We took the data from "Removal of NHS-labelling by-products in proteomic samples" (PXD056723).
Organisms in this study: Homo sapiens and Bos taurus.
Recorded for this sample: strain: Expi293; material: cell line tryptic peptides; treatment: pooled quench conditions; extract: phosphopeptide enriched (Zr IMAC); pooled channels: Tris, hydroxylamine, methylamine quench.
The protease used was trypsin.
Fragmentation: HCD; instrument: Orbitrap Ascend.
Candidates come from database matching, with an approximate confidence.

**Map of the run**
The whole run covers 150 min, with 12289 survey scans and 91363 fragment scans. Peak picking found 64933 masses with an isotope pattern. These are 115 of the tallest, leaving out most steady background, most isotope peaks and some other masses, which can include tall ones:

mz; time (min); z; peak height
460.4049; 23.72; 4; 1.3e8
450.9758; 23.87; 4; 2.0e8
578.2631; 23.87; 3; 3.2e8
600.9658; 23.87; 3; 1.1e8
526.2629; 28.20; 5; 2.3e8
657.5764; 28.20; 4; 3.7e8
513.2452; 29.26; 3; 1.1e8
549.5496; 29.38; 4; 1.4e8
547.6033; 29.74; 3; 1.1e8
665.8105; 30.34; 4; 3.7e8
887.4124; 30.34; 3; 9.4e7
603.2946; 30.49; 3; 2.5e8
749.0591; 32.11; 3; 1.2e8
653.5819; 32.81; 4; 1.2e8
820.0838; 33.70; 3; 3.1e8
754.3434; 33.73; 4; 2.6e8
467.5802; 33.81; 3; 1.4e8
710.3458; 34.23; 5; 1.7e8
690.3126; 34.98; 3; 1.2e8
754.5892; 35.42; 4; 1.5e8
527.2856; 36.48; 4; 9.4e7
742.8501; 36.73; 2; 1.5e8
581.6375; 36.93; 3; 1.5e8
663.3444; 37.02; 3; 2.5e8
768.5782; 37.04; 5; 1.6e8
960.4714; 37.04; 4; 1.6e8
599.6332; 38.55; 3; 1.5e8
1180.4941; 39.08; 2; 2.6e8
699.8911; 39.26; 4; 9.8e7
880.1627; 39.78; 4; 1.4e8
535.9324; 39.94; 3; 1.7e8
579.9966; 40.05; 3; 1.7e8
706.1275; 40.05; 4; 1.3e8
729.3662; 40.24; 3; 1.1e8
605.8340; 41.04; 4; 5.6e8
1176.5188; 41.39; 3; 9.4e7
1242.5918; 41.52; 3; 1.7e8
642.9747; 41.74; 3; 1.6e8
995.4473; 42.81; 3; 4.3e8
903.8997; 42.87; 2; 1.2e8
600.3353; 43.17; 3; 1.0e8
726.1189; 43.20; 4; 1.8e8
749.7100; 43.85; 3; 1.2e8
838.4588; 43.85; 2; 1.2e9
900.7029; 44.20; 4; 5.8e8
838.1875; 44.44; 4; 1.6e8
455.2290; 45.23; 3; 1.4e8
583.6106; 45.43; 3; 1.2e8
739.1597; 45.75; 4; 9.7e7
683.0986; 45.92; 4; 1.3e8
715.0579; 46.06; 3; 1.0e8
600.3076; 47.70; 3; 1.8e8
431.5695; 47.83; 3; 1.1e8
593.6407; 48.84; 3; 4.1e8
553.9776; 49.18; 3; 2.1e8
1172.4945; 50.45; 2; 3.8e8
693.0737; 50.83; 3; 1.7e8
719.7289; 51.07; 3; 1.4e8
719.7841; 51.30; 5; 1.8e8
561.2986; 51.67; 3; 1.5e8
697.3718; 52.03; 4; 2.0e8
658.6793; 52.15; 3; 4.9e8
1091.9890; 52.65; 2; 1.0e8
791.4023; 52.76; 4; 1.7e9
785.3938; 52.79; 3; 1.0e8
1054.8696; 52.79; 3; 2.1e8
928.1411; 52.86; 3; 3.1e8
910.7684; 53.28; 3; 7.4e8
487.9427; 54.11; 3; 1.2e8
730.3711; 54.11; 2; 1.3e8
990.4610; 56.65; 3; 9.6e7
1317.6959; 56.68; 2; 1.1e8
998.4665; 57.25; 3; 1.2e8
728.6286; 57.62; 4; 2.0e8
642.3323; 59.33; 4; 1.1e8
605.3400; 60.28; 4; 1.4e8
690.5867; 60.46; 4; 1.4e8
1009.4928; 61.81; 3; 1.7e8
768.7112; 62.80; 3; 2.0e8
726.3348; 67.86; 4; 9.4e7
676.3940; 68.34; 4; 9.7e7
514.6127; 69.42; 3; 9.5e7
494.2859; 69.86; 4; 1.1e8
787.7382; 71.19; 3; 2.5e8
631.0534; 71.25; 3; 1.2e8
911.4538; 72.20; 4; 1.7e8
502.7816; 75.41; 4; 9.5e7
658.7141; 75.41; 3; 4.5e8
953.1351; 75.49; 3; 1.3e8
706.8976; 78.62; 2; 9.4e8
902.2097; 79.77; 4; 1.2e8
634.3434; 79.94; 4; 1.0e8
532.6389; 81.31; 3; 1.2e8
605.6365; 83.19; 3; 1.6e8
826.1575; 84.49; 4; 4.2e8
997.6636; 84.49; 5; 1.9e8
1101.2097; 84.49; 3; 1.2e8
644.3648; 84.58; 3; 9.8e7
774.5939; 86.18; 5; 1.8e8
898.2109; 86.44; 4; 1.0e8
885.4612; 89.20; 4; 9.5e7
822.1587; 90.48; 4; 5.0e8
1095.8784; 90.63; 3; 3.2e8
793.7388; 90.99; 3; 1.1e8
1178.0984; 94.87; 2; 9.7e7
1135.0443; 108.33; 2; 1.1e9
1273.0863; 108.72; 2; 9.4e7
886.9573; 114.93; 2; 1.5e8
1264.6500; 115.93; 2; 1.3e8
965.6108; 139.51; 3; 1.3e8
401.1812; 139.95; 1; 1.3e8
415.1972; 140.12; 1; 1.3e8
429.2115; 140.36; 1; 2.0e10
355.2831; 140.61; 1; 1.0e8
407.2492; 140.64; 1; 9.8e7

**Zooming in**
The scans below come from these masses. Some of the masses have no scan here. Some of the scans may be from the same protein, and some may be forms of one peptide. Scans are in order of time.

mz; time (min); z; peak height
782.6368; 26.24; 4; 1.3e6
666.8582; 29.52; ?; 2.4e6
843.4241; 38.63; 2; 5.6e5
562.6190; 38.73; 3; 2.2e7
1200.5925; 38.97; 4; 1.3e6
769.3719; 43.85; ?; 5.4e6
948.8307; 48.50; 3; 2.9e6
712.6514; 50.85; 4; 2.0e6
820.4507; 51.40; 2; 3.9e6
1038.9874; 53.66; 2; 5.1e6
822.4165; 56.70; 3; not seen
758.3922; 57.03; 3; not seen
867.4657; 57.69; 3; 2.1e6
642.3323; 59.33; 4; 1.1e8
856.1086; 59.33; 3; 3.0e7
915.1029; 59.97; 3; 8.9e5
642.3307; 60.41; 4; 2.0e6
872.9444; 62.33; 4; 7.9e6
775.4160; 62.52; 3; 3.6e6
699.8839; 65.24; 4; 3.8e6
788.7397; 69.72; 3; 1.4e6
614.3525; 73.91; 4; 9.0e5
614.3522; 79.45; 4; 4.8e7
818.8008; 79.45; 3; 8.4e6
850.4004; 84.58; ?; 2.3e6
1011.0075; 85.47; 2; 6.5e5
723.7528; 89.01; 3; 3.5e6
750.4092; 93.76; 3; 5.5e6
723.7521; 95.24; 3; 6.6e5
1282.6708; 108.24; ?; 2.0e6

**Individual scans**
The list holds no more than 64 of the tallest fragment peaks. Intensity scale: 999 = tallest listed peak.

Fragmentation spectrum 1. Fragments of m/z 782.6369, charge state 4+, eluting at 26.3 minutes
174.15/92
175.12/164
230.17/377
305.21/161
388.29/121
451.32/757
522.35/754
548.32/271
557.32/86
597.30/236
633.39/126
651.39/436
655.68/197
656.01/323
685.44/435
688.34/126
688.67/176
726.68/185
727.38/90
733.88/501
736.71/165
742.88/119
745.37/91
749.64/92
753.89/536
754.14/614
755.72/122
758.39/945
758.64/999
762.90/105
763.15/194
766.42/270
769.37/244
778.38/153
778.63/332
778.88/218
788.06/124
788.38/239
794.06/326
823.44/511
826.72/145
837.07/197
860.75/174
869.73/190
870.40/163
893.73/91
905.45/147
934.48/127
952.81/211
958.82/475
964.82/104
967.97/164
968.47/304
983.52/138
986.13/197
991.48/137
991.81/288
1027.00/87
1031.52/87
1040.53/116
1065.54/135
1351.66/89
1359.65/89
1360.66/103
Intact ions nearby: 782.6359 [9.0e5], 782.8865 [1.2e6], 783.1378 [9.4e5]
Candidate: [TMTpro]-S[Phospho]SSK[TMTpro]DSRPSQAAGDNQGDEAK[TMTpro]
Reliability: 0.35
Not ruled out: [TMTpro]-SS[Phospho]SK[TMTpro]DSRPSQAAGDNQGDEAK[TMTpro] (confidence 0.30); [TMTpro]-SSS[Phospho]K[TMTpro]DSRPSQAAGDNQGDEAK[TMTpro] (confidence 0.20)
The fragments leave the site open.
Interpreted peaks for the leading candidate:
b8-H2O(2+) 758.39
y1 451.32
y2 522.35
y5 823.44
y3 651.39
prec-NH3(4+) M+1 778.63
y16(2+) M+1 968.47
b5-H3PO4(2+) 548.32
y4 766.42
b5(2+) 597.30
prec-NH3(4+) M+2 778.88
b14(3+) M+1 688.67
y16(2+) 967.97
intact tag 305.21
prec-NH3(4+) 778.38
y7 1065.54
y6-NH3 934.48
y3-H2O 633.39
b14(3+) 688.34

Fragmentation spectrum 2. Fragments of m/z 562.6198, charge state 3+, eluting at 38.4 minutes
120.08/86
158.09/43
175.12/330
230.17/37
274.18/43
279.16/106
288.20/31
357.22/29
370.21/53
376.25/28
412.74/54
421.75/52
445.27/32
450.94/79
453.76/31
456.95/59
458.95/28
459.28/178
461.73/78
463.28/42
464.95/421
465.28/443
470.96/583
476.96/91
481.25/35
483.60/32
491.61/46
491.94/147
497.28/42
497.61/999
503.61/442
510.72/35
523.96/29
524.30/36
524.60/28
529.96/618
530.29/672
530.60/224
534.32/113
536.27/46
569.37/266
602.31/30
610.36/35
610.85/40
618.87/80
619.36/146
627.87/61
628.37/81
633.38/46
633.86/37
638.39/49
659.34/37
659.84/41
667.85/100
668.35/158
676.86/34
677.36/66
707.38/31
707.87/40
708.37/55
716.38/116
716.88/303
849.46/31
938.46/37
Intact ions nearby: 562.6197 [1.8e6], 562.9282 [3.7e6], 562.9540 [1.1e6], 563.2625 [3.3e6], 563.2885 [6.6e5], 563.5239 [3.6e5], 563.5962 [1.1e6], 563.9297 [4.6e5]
Candidate: [TMTpro]-ASAVSELS[Phospho]PRER
Reliability: 0.98
Interpreted peaks:
prec-H3PO4(3+) M+1 530.29
prec-H3PO4(3+) 529.96
y1 175.12
b3 534.32
y4(2+) 279.16
b11-H3PO4(2+) M+2 708.37
y6-H3PO4(2+) 370.21
b4 633.38
y1-NH3 158.09
b2 463.28
b11-H3PO4(2+) M+1 707.87
b2-H2O 445.27
b6 849.46
b11-H3PO4(2+) 707.38
b1 376.25

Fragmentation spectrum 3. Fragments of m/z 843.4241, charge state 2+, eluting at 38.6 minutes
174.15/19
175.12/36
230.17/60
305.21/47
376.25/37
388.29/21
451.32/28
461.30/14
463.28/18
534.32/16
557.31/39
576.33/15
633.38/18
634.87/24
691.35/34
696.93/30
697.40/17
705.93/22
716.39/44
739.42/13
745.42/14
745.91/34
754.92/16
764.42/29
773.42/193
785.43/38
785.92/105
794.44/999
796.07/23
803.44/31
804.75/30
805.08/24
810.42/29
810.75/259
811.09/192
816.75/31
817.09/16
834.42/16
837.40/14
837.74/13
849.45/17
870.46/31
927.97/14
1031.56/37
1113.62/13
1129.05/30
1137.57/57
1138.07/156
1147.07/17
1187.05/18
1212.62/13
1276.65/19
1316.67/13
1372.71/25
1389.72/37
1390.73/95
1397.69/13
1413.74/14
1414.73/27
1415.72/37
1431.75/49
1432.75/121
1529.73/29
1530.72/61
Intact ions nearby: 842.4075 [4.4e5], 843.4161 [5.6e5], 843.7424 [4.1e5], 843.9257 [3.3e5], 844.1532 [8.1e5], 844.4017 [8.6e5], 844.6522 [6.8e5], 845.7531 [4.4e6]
The same neutral mass as scan 2, at another charge and at about the same time. Shared peaks include that scan's b1, b2, b3, b4, b6 and y1.
Candidate: [TMTpro]-ASAVSELS[Phospho]PRER
Reliability: 0.99
Interpreted peaks:
prec-H3PO4(2+) 794.44
intact tag 305.21
y4 557.31
b1 376.25
b8-H3PO4 1031.56
y1 175.12
b4 633.38
b2 463.28
b6 849.45
b3 534.32
prec-H2O(2+) 834.42
y6 837.40
y6-H3PO4 739.42
y11-H3PO4 1212.62

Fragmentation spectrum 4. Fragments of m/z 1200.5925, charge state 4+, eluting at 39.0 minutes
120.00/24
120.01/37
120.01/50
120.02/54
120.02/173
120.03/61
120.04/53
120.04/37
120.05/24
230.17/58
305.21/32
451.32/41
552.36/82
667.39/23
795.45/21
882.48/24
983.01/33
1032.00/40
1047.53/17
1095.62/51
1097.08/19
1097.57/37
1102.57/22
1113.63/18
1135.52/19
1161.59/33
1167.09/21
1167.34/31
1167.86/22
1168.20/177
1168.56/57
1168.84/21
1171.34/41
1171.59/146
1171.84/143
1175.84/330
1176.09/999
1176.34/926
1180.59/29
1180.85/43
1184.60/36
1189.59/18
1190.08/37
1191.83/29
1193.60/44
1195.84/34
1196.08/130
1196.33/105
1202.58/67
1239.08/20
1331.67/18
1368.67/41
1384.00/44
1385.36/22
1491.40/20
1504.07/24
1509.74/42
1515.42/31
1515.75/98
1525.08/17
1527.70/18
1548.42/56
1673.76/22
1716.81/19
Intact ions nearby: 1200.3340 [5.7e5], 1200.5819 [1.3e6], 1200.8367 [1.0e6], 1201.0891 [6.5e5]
Candidate: [TMTpro]-SS[Phospho]SK[TMTpro]DSRPSQAAGDNQGDEAK[TMTpro]EQTFSGGTSQDTK[TMTpro] selected as M+1
Reliability: 0.30
Not ruled out: [TMTpro]-SSS[Phospho]K[TMTpro]DSRPSQAAGDNQGDEAK[TMTpro]EQTFSGGTSQDTK[TMTpro] selected as M+1 (confidence 0.20); [TMTpro]-S[Phospho]SSK[TMTpro]DSRPSQAAGDNQGDEAK[TMTpro]EQTFSGGTSQDTK[TMTpro] selected as M+1 (confidence 0.20); [TMTpro]-SSSK[TMTpro]DS[Phospho]RPSQAAGDNQGDEAK[TMTpro]EQTFSGGTSQDTK[TMTpro] selected as M+1 (confidence 0.10)
The fragments leave the site open.
Interpreted peaks for the leading candidate:
prec-H3PO4(4+) M+1 1176.09
prec-H3PO4(4+) M+2 1176.34
prec-H3PO4(4+) 1175.84
prec-NH3(4+) 1196.08
prec-NH3(4+) M+1 1196.33
y2 552.36
y29(3+) 1202.58
b5-H3PO4 1095.62
b5 1193.60
y1 451.32
y20(2+) 1368.67
b14(2+) 1032.00
y8 1097.57
b18-H3PO4(2+) 1190.08
y9 1184.60
prec-H2O(4+) 1195.84
b14-H3PO4(2+) 983.01
y16(2+) 1161.59
intact tag 305.21
y5 882.48
y3 667.39
y4 795.45
b18(2+) 1239.08
y15(2+) 1097.08
y10 1331.67

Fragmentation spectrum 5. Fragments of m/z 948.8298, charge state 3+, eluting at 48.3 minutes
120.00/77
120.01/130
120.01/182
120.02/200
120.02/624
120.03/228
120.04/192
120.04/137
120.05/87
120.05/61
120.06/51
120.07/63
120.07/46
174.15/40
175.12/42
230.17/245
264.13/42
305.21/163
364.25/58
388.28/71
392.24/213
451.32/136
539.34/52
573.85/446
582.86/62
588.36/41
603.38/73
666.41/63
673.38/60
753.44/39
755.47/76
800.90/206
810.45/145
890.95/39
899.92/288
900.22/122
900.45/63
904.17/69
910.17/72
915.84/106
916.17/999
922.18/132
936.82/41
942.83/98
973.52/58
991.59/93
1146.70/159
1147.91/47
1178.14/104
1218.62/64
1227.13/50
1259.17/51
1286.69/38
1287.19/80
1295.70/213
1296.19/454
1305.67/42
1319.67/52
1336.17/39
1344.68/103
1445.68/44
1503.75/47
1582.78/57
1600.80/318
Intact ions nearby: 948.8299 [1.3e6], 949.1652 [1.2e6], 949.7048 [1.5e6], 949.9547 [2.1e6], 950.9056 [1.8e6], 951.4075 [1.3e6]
Candidate: [TMTpro]-SPVGK[TMTpro]S[Phospho]PPSTGSTYGSSQK[TMTpro]
Reliability: 0.99
Interpreted peaks:
prec-H3PO4(3+) 916.17
b6-H3PO4(2+) 573.85
y13 1600.80
b1 392.24
y13(2+) 800.90
intact tag 305.21
b6-H3PO4 1146.70
y5 810.45
y1 451.32
y18-H3PO4(2+) 1178.14
prec-H2O(3+) 942.83
y9 1218.62
y3 666.41
a1 364.25
y6 973.52
y13-H2O 1582.78
b5(2+) 539.34
y10 1319.67
y18(2+) 1227.13
y12 1503.75
b3 588.36
y4 753.44

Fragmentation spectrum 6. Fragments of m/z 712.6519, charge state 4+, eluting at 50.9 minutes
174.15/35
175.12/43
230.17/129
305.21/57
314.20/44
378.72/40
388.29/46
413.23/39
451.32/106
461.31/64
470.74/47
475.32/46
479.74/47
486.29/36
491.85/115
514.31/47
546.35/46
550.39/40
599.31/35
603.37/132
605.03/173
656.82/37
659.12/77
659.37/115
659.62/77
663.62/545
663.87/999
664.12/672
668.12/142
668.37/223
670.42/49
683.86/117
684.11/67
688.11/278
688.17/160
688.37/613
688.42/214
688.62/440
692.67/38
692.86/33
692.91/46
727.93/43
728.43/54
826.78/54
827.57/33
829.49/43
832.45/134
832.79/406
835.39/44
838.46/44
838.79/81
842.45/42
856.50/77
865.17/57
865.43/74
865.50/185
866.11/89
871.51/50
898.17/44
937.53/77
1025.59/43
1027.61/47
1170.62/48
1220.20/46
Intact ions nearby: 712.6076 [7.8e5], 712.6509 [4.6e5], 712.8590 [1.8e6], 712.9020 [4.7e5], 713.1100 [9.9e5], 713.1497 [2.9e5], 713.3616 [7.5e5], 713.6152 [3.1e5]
Candidate: [TMTpro]-GLAGPPAS[Phospho]PGK[TMTpro]AQPPK[TMTpro]PER
Reliability: 0.90
Interpreted peaks:
y11(3+) 605.03
b4 603.37
b8-H3PO4 937.53
intact tag 305.21
y6 1027.61
y6(2+) 514.31
b2 475.32
b3 546.35
b12-NH3(2+) 838.46
y1 175.12
y14-H3PO4(2+) 1025.59

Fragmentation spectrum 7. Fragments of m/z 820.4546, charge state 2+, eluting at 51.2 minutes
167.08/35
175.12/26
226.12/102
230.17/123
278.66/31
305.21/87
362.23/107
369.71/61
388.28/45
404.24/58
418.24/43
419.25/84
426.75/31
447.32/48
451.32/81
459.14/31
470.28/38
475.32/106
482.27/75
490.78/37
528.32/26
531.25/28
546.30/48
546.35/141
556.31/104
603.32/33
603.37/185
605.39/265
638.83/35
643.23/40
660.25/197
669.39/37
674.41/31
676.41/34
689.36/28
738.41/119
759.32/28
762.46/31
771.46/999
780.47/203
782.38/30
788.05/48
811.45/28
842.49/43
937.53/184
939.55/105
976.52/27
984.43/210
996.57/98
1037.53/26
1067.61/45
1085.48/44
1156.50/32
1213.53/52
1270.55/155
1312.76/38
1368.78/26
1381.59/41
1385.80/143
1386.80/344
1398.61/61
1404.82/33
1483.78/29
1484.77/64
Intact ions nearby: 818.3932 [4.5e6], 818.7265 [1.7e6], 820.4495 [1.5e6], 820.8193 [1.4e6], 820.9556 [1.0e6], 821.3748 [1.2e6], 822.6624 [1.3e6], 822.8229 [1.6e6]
Compared with scan 6, the neutral mass is about 1207.68 Da lighter. Recurring here: that scan's b2, b3 and b4.
Candidate: [TMTpro]-GLAGPPAS[Phospho]PGK[TMTpro]
Reliability: 0.99
Interpreted peaks:
prec-H3PO4(2+) 771.46
y3 605.39
b4 603.37
b8-H3PO4 937.53
b3 546.35
b1 362.23
b2 475.32
y7-H3PO4 939.55
internal AGP 226.12
y8-H3PO4 996.57
intact tag 305.21
y1 451.32
a2 447.32
y9-H3PO4 1067.61
y6-H3PO4 842.49
y7-H3PO4(2+) 470.28
y4-H3PO4 674.41
prec-H2O(2+) 811.45
y7 1037.53

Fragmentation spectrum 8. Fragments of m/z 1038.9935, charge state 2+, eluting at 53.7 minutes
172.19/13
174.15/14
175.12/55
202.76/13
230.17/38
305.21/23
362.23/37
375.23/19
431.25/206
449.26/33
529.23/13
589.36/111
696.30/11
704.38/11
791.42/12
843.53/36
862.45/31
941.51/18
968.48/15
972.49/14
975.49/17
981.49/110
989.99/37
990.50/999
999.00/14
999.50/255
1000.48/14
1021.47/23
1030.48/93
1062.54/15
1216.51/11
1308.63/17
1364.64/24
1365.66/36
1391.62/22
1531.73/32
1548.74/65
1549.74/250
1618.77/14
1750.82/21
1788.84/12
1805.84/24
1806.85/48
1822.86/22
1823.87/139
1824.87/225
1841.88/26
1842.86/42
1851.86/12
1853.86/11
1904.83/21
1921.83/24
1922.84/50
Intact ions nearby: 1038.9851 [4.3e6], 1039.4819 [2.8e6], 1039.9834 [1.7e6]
Candidate: [TMTpro]-GS[Phospho]PSGGSTAEASDTLSIR
Reliability: 0.90
Interpreted peaks:
b2-H3PO4 431.25
y5 589.36
prec-NH3(2+) 1030.48
y16 1548.74
y1 175.12
prec-H3PO4(2+) 989.99
b1 362.23
y14 M+1 1365.66
y16-NH3 1531.73
y8 862.45
y14 1364.64
intact tag 305.21
y3 375.23
y10 1062.54
b2 529.23
y7 791.42
y6 704.38

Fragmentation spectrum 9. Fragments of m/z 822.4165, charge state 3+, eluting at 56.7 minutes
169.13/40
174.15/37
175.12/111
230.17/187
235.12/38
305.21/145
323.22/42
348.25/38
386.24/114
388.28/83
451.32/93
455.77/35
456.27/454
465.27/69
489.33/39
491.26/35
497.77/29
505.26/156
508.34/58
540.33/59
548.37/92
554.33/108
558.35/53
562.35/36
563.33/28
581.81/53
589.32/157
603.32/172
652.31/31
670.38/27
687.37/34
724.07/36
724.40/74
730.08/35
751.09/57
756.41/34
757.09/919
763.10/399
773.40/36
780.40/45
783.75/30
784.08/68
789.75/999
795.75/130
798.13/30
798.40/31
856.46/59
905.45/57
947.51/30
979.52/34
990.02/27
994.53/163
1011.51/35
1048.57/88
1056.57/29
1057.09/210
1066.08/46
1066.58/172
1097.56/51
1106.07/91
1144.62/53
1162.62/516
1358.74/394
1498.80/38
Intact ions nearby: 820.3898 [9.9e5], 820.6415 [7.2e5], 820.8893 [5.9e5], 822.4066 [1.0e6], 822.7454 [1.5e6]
Candidate: [TMTpro]-ALS[Phospho]GRAS[Phospho]PVPAPSSGLHAAVR
Reliability: 0.90
Interpreted peaks:
prec-H3PO4(3+) 789.75
y12 1162.62
y14 1358.74
b9-H3PO4(2+) 603.32
y10 994.53
b7-H3PO4(2+) 505.26
intact tag 305.21
b5-H3PO4(2+) 386.24
y1 175.12
y18-H3PO4(2+) 856.46
y18(2+) 905.45
b3-H3PO4 558.35
y12(2+) 581.81
y12-H2O 1144.62
b2 489.33
y16-H3PO4 1498.80
a1 348.25
b11-H3PO4(2+) 687.37
b9(2+) 652.31
y10(2+) 497.77

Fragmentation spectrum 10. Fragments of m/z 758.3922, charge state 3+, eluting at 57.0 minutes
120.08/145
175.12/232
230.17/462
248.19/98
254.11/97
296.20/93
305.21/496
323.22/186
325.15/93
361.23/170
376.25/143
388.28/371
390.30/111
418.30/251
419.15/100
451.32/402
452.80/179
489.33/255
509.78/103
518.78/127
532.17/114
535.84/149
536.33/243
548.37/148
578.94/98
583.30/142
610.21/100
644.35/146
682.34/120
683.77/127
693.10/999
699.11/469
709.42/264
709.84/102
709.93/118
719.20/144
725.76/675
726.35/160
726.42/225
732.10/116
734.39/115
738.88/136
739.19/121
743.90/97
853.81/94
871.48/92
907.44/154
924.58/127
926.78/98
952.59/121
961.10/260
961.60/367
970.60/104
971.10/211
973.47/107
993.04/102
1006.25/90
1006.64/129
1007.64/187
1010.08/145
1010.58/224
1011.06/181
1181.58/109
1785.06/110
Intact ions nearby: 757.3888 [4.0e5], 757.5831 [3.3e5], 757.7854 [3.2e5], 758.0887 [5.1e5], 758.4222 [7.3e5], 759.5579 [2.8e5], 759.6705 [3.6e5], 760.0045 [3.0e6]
Candidate: unidentified

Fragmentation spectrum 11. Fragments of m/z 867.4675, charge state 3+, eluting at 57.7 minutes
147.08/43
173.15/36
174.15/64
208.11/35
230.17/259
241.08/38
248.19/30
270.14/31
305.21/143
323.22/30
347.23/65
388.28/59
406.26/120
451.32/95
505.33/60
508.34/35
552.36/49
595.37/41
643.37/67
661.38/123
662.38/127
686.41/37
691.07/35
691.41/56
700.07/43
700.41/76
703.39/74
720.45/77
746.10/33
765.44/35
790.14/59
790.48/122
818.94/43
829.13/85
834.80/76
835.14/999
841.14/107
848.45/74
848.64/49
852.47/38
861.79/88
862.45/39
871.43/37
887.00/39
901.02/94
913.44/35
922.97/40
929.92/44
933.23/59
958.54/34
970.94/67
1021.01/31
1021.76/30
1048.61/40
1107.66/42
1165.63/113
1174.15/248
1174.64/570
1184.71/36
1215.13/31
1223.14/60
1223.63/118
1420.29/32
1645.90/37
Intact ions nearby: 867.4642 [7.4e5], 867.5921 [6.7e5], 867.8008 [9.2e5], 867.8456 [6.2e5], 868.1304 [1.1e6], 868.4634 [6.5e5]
Candidate: [TMTpro]-TLSPSSGYSSQSGTPTLPPK[TMTpro]
Reliability: 0.60
Interpreted peaks:
intact tag 305.21
b1 406.26
y1 451.32
prec-NH3(3+) 861.79
y14(2+) 862.45
y3(2+) 323.22

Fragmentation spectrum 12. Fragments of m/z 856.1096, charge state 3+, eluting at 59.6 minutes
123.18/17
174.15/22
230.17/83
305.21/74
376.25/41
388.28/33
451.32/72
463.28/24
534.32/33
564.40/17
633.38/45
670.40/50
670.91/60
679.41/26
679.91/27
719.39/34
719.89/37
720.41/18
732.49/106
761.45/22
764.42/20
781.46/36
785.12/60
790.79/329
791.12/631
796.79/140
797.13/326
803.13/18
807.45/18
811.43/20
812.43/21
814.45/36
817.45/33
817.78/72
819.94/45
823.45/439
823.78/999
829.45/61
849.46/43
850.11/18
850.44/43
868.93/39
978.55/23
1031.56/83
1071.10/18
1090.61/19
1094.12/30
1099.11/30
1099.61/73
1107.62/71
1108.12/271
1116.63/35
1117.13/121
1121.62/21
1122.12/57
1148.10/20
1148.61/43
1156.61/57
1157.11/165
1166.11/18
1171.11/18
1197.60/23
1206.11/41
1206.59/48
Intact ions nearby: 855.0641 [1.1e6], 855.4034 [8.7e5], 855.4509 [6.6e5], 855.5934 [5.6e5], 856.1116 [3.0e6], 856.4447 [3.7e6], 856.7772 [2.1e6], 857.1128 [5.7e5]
Against scan 2, the neutral mass is about 880.47 Da heavier. Shared peaks include that scan's b1, b2, b3, b4 and b6. Moved by the same mass, divided by the ion's charge: that scan's y4(2+) to 719.39 (y9(2+) here).
Candidate: [TMTpro]-ASAVSELS[Phospho]PRERS[Phospho]PALK[TMTpro]
Reliability: 0.99
Interpreted peaks:
prec-H3PO4(3+) M+1 823.78
prec-H3PO4(3+) 823.45
y4 732.49
b8-H3PO4 1031.56
intact tag 305.21
y1 451.32
y9-H3PO4(2+) M+1 670.91
y9-H3PO4(2+) 670.40
b4 633.38
b6 849.46
prec-H2O(3+) M+1 850.44
b1 376.25
b13-H3PO4(2+) 868.93
y9(2+) M+1 719.89
y9(2+) 719.39
b3 534.32
b2 463.28
prec-H2O(3+) 850.11
b5 720.41
y2 564.40

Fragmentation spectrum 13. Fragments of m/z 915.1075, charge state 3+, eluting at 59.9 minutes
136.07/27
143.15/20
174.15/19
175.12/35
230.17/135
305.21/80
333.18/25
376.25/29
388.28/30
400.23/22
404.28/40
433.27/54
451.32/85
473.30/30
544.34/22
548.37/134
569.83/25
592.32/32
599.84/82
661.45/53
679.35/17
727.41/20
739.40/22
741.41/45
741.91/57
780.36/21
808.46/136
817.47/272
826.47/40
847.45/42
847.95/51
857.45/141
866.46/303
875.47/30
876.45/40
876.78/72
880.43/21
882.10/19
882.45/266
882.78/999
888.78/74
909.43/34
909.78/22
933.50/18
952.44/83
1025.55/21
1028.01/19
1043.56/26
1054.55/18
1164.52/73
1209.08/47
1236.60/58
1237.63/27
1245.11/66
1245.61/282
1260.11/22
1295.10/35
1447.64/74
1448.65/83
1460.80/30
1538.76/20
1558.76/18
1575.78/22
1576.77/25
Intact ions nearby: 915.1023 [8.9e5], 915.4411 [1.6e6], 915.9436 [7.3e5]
Candidate: [TMTpro]-ASESSK[TMTpro]PWPDATYGTGS[Phospho]ASR
Reliability: 0.55
Not ruled out: [TMTpro]-ASESSK[TMTpro]PWPDATYGT[Phospho]GSASR (confidence 0.35)
The fragments leave the site open.
Interpreted peaks for the leading candidate:
prec-H3PO4(3+) 882.45
y14-H3PO4 M+1 1448.65
y10-H3PO4 952.44
b6(2+) 599.84
intact tag 305.21
y14-H3PO4 1447.64
y12-H3PO4 1164.52
b8(2+) M+1 741.91
b10(2+) M+1 847.95
b8(2+) 741.41
b10(2+) 847.45
y1 175.12
prec-NH3(3+) 909.43
b3 592.32
b1 376.25
imm Y 136.07
y3 333.18
y8-H3PO4 780.36
b4 679.35

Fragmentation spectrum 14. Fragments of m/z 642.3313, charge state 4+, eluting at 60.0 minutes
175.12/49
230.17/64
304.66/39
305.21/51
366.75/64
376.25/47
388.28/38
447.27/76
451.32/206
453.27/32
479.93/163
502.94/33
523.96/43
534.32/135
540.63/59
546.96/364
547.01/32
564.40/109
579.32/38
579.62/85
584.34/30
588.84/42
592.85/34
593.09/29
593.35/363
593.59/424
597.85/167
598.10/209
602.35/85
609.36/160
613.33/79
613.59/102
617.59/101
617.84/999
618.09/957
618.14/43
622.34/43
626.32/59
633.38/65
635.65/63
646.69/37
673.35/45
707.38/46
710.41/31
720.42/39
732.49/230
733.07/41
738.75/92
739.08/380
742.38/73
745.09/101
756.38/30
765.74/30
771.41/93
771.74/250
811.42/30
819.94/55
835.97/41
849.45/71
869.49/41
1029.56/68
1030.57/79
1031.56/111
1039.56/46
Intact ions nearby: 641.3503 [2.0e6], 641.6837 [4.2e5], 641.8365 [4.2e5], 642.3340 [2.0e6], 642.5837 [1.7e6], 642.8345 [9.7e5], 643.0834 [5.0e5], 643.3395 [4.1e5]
The same neutral mass as scan 12, at another charge and at about the same time. Shared peaks include scan 12's b1, b3, b4, b5, b6, y1, y2 and y4.
Candidate: [TMTpro]-ASAVSELS[Phospho]PRERS[Phospho]PALK[TMTpro]
Reliability: 0.98
Interpreted peaks:
prec-H3PO4(4+) 617.84
prec-H3PO4(4+) M+1 618.09
y4 732.49
y1 451.32
y9(3+) 479.93
b3 534.32
b8-H3PO4 1031.56
y2 564.40
b6 849.45
b4 633.38
y4(2+) 366.75
intact tag 305.21
b1 376.25
b11-H3PO4(2+) 707.38
b5 720.42
b11(2+) 756.38

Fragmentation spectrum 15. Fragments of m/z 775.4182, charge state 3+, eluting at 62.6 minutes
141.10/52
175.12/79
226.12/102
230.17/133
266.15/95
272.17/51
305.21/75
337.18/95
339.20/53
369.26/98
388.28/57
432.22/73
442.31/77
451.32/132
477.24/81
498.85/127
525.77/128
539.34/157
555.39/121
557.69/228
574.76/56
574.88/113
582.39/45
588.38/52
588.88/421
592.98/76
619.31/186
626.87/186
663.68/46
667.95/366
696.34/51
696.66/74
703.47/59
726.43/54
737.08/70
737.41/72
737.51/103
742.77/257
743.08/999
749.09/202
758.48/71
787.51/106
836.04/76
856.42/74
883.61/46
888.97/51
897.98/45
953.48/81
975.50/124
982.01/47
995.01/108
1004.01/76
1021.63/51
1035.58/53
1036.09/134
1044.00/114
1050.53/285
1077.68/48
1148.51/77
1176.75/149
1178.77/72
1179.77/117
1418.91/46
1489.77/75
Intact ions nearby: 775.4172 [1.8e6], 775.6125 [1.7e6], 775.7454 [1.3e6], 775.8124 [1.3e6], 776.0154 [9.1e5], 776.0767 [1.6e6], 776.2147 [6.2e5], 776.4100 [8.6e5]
Candidate: [TMTpro]-K[TMTpro]PSVGVPPPAS[Phospho]PSYPR
Reliability: 0.99
Interpreted peaks:
b6(2+) 588.88
y10-H3PO4 1050.53
prec-H3PO4(3+) 742.77
y5 619.31
b5(2+) 539.34
b6 1176.75
y10-H3PO4(2+) 525.77
b1 737.51
b1(2+) 369.26
internal PPA 266.15
y9-H3PO4 953.48
y9-H3PO4(2+) 477.24
y1 175.12
y10 1148.51
intact tag 305.21
y15-H3PO4 1489.77
y8-H3PO4 856.42
y10(2+) 574.76
y2 272.17
b5 1077.68

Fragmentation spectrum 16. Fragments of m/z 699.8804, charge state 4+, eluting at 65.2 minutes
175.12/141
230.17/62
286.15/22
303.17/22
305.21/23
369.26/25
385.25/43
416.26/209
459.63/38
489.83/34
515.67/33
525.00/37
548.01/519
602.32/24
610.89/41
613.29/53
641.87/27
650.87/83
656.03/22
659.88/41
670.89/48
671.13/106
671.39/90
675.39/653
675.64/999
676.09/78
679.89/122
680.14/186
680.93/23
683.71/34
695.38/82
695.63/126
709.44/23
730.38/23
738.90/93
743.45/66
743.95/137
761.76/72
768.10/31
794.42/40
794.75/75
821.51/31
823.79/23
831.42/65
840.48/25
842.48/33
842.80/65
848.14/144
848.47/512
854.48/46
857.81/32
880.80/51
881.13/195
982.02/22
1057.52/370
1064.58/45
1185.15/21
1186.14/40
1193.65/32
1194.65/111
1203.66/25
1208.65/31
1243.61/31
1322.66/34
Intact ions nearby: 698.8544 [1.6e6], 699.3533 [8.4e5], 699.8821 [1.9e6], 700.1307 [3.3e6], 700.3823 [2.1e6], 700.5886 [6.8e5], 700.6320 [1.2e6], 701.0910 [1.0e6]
Candidate: [TMTpro]-K[TMTpro]LQLERPVS[Phospho]PETQADLQR
Reliability: 0.99
Interpreted peaks:
prec-H3PO4(4+) M+1 675.64
prec-H3PO4(4+) 675.39
y9 1057.52
y3 416.26
y1 175.12
prec-NH3(4+) 695.63
prec-H2O(4+) 695.38
b15(3+) M+1 794.75
y7 831.42
b5(2+) 610.89
b15(3+) 794.42
b6(3+) 459.63
b8(3+) 525.00
y12-H3PO4 1322.66
b3(2+) 489.83
b9-H3PO4(2+) 821.51
b1(2+) 369.26
y5 602.32
intact tag 305.21
y6 730.38
y2 303.17
y2-NH3 286.15
b11(3+) 656.03

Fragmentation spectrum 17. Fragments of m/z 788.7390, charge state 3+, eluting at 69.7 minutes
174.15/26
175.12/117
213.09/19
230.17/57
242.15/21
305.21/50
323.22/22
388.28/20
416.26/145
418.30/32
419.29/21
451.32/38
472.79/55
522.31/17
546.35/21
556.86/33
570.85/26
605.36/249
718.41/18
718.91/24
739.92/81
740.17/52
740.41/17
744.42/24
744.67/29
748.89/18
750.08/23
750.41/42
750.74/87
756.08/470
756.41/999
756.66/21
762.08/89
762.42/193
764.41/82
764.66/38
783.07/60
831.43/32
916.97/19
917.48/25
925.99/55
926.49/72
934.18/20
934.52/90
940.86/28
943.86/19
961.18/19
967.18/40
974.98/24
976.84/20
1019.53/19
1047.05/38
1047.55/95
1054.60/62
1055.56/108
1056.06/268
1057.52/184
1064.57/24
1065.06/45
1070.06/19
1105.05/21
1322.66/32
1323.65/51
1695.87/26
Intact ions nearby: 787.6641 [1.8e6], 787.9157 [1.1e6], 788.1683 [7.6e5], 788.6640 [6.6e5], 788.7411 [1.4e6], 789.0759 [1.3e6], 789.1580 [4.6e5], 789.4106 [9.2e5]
Compared with scan 16, this peptide measures about 432.30 Da lighter. Shared peaks include that scan's y1, y3, y7 and y9.
Candidate: [TMTpro]-LQLERPVS[Phospho]PETQADLQR
Reliability: 0.99
Interpreted peaks:
prec-H3PO4(3+) M+1 756.41
prec-H3PO4(3+) 756.08
b8-H3PO4(2+) 605.36
y9 1057.52
y3 416.26
y1 175.12
b14-H3PO4(2+) M+1 926.49
prec-NH3(3+) 783.07
b5(2+) 472.79
b14-H3PO4(2+) 925.99
y12-H3PO4 M+1 1323.65
intact tag 305.21
y12-H3PO4 1322.66
y7 831.43
b1 418.30
b7(2+) 570.85
b14(2+) 974.98
b2 546.35
b10-H3PO4(2+) 718.41

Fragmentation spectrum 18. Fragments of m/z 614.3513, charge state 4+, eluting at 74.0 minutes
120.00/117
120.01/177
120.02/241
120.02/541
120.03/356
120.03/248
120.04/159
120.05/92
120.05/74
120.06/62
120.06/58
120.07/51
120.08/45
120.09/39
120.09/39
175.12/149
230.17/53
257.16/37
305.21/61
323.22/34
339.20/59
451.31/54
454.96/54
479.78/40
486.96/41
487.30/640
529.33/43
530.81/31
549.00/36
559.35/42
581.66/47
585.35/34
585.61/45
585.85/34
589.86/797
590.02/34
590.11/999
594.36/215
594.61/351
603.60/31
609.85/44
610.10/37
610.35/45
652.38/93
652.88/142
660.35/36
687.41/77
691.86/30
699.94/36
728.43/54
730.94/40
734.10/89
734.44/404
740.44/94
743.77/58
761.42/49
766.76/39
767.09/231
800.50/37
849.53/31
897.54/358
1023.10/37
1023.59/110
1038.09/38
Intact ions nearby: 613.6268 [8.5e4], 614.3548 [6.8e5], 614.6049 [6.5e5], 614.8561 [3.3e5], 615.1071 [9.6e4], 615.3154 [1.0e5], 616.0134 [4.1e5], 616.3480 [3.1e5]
Candidate: [TMTpro]-ERSPALK[TMTpro]S[Phospho]PLQSVVVR
Reliability: 0.90
Interpreted peaks:
prec-H3PO4(4+) M+1 590.11
prec-H3PO4(4+) 589.86
y8 897.54
y1 175.12
y6 687.41
intact tag 305.21
b3(2+) 339.20
prec-NH3(4+) M+1 610.35
prec-H2O(4+) 609.85
y5 559.35
b6(2+) 479.78
y2-NH3 257.16
y7 800.50
prec-NH3(4+) 610.10
b3-NH3 660.35
y10-H3PO4(2+) 699.94

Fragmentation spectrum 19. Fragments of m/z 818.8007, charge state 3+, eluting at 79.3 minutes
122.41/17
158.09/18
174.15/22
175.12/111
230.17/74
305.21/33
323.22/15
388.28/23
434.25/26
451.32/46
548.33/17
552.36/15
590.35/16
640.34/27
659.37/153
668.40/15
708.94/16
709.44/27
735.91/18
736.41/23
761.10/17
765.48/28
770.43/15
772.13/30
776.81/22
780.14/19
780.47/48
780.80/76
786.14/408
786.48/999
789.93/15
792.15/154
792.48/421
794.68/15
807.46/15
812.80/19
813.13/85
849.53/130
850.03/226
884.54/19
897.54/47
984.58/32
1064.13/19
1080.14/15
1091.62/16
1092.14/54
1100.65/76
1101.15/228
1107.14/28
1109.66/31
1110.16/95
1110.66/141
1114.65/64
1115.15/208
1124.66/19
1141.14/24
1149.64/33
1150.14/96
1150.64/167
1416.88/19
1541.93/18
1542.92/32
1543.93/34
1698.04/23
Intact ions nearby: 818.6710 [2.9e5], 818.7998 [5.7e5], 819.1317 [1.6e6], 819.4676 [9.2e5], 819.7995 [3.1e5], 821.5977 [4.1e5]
Candidate: [TMTpro]-ERS[Phospho]PALK[TMTpro]SPLQSVVVR
Reliability: 0.99
Interpreted peaks:
prec-H3PO4(3+) M+1 786.48
y12-NH3(2+) 792.48
prec-H3PO4(3+) 786.14
y13(2+) M+1 850.03
b3-H3PO4 659.37
y13(2+) 849.53
y1 175.12
prec-NH3(3+) 813.13
y8 897.54
intact tag 305.21
y9 984.58
y11(2+) 765.48
y10(2+) M+1 709.44
b1 434.25
b7(2+) M+1 736.41
y13 1698.04
prec-H2O(3+) 812.80
y10 1416.88
y1-NH3 158.09
b7(2+) 735.91
b2 590.35
y10(2+) 708.94
b8-H2O(2+) 770.43

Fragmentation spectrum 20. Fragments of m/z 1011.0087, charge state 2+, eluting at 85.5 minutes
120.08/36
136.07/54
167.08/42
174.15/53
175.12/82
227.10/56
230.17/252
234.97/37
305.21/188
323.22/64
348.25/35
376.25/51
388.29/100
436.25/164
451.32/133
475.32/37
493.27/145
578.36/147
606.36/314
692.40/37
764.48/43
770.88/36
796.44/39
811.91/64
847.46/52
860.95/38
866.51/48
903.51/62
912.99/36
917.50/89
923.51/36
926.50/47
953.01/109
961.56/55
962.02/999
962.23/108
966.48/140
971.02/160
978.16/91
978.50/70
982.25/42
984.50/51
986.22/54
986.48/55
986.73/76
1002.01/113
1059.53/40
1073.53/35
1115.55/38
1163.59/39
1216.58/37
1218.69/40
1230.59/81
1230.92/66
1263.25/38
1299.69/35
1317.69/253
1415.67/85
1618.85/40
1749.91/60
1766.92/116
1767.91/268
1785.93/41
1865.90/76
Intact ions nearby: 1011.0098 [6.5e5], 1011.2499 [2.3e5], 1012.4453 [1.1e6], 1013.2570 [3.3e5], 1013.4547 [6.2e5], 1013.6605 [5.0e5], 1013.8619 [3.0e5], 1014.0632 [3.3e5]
Candidate: [TMTpro]-MGLPGSDS[Phospho]QK[TMTpro]ELA
Reliability: 0.99
Interpreted peaks:
prec-H3PO4(2+) 962.02
b3 606.36
y10-H3PO4 1317.69
intact tag 305.21
b1 436.25
a3 578.36
b2 493.27
b12(2+) 966.48
prec-H2O(2+) 1002.01
b12-H3PO4(2+) 917.50
y10 1415.67
y6-H3PO4 961.56
b6 847.46
y4 764.48
y6 1059.53
b10-H3PO4(2+) 796.44
b11-H3PO4(2+) 860.95

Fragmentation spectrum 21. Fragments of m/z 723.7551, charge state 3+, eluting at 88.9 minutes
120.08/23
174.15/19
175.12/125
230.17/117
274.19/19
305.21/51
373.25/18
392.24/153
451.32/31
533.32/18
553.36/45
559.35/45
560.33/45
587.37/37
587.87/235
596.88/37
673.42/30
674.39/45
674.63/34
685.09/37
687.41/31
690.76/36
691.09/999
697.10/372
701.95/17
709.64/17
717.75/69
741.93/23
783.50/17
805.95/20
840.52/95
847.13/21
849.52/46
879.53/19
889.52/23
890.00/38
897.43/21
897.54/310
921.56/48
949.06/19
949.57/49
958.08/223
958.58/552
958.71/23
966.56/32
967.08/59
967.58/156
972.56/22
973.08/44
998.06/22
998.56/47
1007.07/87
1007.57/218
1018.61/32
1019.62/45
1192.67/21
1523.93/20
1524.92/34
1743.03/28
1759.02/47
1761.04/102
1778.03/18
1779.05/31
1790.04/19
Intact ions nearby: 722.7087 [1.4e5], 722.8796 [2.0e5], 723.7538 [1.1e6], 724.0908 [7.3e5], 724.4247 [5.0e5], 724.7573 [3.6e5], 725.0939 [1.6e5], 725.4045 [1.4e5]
Relative to scan 18, the neutral mass is about 285.13 Da lighter. Shared peaks include scan 18's y1, y5, y6 and y8.
Candidate: [TMTpro]-SPALK[TMTpro]S[Phospho]PLQSVVVR
Reliability: 0.99
Interpreted peaks:
prec-H3PO4(3+) 691.09
y8 897.54
b6-H3PO4(2+) 587.87
b1 392.24
y1 175.12
y13-H3PO4(2+) 840.52
prec-H2O(3+) 717.75
intact tag 305.21
b3 560.33
y5 559.35
b5(2+) 553.36
b11-H2O(2+) 890.00
y9-H3PO4 966.56
y6 687.41
b4 673.42
b8(2+) 741.93
y13(2+) 889.52
b9(2+) 805.95
y8-H2O 879.53
y2 274.19
y3 373.25
y13 1778.03

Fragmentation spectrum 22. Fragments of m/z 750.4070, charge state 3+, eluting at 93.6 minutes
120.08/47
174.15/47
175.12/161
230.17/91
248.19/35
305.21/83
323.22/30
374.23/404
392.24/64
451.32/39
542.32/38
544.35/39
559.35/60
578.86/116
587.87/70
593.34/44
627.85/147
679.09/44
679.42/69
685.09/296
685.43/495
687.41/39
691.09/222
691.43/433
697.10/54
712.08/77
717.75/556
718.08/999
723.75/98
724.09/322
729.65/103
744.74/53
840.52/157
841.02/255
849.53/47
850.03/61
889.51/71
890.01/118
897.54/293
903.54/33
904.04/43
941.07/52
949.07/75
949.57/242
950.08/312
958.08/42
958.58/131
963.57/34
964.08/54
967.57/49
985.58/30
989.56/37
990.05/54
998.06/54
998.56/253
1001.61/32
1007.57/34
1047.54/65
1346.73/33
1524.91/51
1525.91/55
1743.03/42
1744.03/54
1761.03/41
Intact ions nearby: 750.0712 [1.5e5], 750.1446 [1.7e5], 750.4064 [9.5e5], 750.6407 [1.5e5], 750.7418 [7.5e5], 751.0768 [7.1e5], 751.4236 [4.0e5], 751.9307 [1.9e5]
Relative to scan 21, the neutral mass is about 79.96 Da heavier. Shared peaks include scan 21's y1, y5, y6, y8 and y13(2+). Moved by the same mass, divided by the ion's charge: that scan's b5(2+) to 593.34.
Candidate: [TMTpro]-S[Phospho]PALK[TMTpro]S[Phospho]PLQSVVVR
Reliability: 0.99
Interpreted peaks:
prec-H3PO4(3+) M+1 718.08
prec-H3PO4(3+) 717.75
y8 897.54
y13-H3PO4(2+) M+1 841.02
y1 175.12
y13-H3PO4(2+) 840.52
b6-H3PO4(2+) 627.85
y13(2+) M+1 890.01
intact tag 305.21
y13(2+) 889.51
y5 559.35
b5(2+) 593.34
b5-H3PO4(2+) 544.35
y6 687.41
b3-H3PO4 542.32

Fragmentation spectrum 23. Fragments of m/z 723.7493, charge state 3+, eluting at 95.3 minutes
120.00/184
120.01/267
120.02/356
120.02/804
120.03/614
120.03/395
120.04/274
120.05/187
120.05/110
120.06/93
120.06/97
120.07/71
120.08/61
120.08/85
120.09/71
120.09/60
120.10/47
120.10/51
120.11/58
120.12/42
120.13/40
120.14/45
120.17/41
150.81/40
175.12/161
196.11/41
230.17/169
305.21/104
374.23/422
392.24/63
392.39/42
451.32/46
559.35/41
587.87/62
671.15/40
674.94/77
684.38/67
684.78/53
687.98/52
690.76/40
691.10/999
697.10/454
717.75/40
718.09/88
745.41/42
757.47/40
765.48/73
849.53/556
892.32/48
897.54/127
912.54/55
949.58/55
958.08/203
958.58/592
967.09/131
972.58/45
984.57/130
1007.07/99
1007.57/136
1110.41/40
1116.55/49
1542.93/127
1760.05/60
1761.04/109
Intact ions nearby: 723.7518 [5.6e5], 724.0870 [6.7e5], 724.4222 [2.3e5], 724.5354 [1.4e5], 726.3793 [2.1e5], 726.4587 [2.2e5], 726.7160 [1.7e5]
Same precursor as scan 21, but 6 min later. A modification may sit on another residue here, which would move the fragments between the two sites. Recurring here: that scan's y1, y5 and y8.
Candidate: [TMTpro]-S[Phospho]PALK[TMTpro]SPLQSVVVR
Reliability: 0.90
Interpreted peaks:
prec-H3PO4(3+) 691.10
y13(2+) 849.53
y1 175.12
y9 984.57
y8 897.54
intact tag 305.21
prec-H2O(3+) M+1 718.09
y11(2+) 765.48
y7-NH3(2+) 392.24
b6-H3PO4(2+) 587.87
y5 559.35
prec-H2O(3+) 717.75

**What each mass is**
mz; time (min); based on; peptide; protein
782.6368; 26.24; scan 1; [TMTpro]-S[Phospho]SSK[TMTpro]DSRPSQAAGDNQGDEAK[TMTpro] (site uncertain); THRAP3
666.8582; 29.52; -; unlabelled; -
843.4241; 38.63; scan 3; [TMTpro]-ASAVSELS[Phospho]PRER; THRAP3
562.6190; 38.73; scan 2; [TMTpro]-ASAVSELS[Phospho]PRER; THRAP3
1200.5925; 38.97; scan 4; [TMTpro]-SS[Phospho]SK[TMTpro]DSRPSQAAGDNQGDEAK[TMTpro]EQTFSGGTSQDTK[TMTpro] selected as M+1 (site uncertain); THRAP3
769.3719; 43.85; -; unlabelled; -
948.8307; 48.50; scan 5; [TMTpro]-SPVGK[TMTpro]S[Phospho]PPSTGSTYGSSQK[TMTpro]; THRAP3
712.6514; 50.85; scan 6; [TMTpro]-GLAGPPAS[Phospho]PGK[TMTpro]AQPPK[TMTpro]PER; NHSL3
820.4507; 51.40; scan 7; [TMTpro]-GLAGPPAS[Phospho]PGK[TMTpro]; NHSL3
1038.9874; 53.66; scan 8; [TMTpro]-GS[Phospho]PSGGSTAEASDTLSIR; NHSL3
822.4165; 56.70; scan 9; [TMTpro]-ALS[Phospho]GRAS[Phospho]PVPAPSSGLHAAVR; NHSL3
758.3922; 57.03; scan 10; unlabelled; -
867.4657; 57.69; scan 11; [TMTpro]-TLSPSSGYSSQSGTPTLPPK[TMTpro] (uncertain); NHSL3, if the peptide is right
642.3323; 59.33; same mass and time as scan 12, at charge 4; [TMTpro]-ASAVSELS[Phospho]PRERS[Phospho]PALK[TMTpro]; THRAP3
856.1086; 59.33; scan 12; [TMTpro]-ASAVSELS[Phospho]PRERS[Phospho]PALK[TMTpro]; THRAP3
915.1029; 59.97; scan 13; [TMTpro]-ASESSK[TMTpro]PWPDATYGTGS[Phospho]ASR (site uncertain); THRAP3
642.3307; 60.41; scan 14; [TMTpro]-ASAVSELS[Phospho]PRERS[Phospho]PALK[TMTpro]; THRAP3
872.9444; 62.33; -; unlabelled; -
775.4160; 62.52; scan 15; [TMTpro]-K[TMTpro]PSVGVPPPAS[Phospho]PSYPR; NHSL3
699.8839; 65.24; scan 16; [TMTpro]-K[TMTpro]LQLERPVS[Phospho]PETQADLQR; NHSL3
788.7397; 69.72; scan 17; [TMTpro]-LQLERPVS[Phospho]PETQADLQR; NHSL3
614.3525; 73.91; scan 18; [TMTpro]-ERSPALK[TMTpro]S[Phospho]PLQSVVVR; THRAP3
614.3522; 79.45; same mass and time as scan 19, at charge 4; [TMTpro]-ERS[Phospho]PALK[TMTpro]SPLQSVVVR; THRAP3
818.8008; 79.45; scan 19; [TMTpro]-ERS[Phospho]PALK[TMTpro]SPLQSVVVR; THRAP3
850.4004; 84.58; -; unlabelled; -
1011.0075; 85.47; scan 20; [TMTpro]-MGLPGSDS[Phospho]QK[TMTpro]ELA; NHSL3
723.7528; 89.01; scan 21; [TMTpro]-SPALK[TMTpro]S[Phospho]PLQSVVVR; THRAP3
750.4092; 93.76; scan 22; [TMTpro]-S[Phospho]PALK[TMTpro]S[Phospho]PLQSVVVR; THRAP3
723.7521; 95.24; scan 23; [TMTpro]-S[Phospho]PALK[TMTpro]SPLQSVVVR; THRAP3
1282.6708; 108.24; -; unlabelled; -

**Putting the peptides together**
- Scans 1, 2, 3, 4, 5, 12, 13, 14, 18, 19, 21, 22 and 23: 8 peptides of Thyroid hormone receptor-associated protein 3 (THRAP3, Q9Y2W1). These scans cover residues 182-261 and 315-333 of its 955 residues.
- Scans 6, 7, 8, 9, 15, 16, 17 and 20: 8 peptides of NHS-like protein 3 (NHSL3, Q9P206). These scans cover residues 403-420, 538-556, 856-876, 921-938, 969-984 and 1023-1035 of its 1035 residues. Scan 11 may belong here too.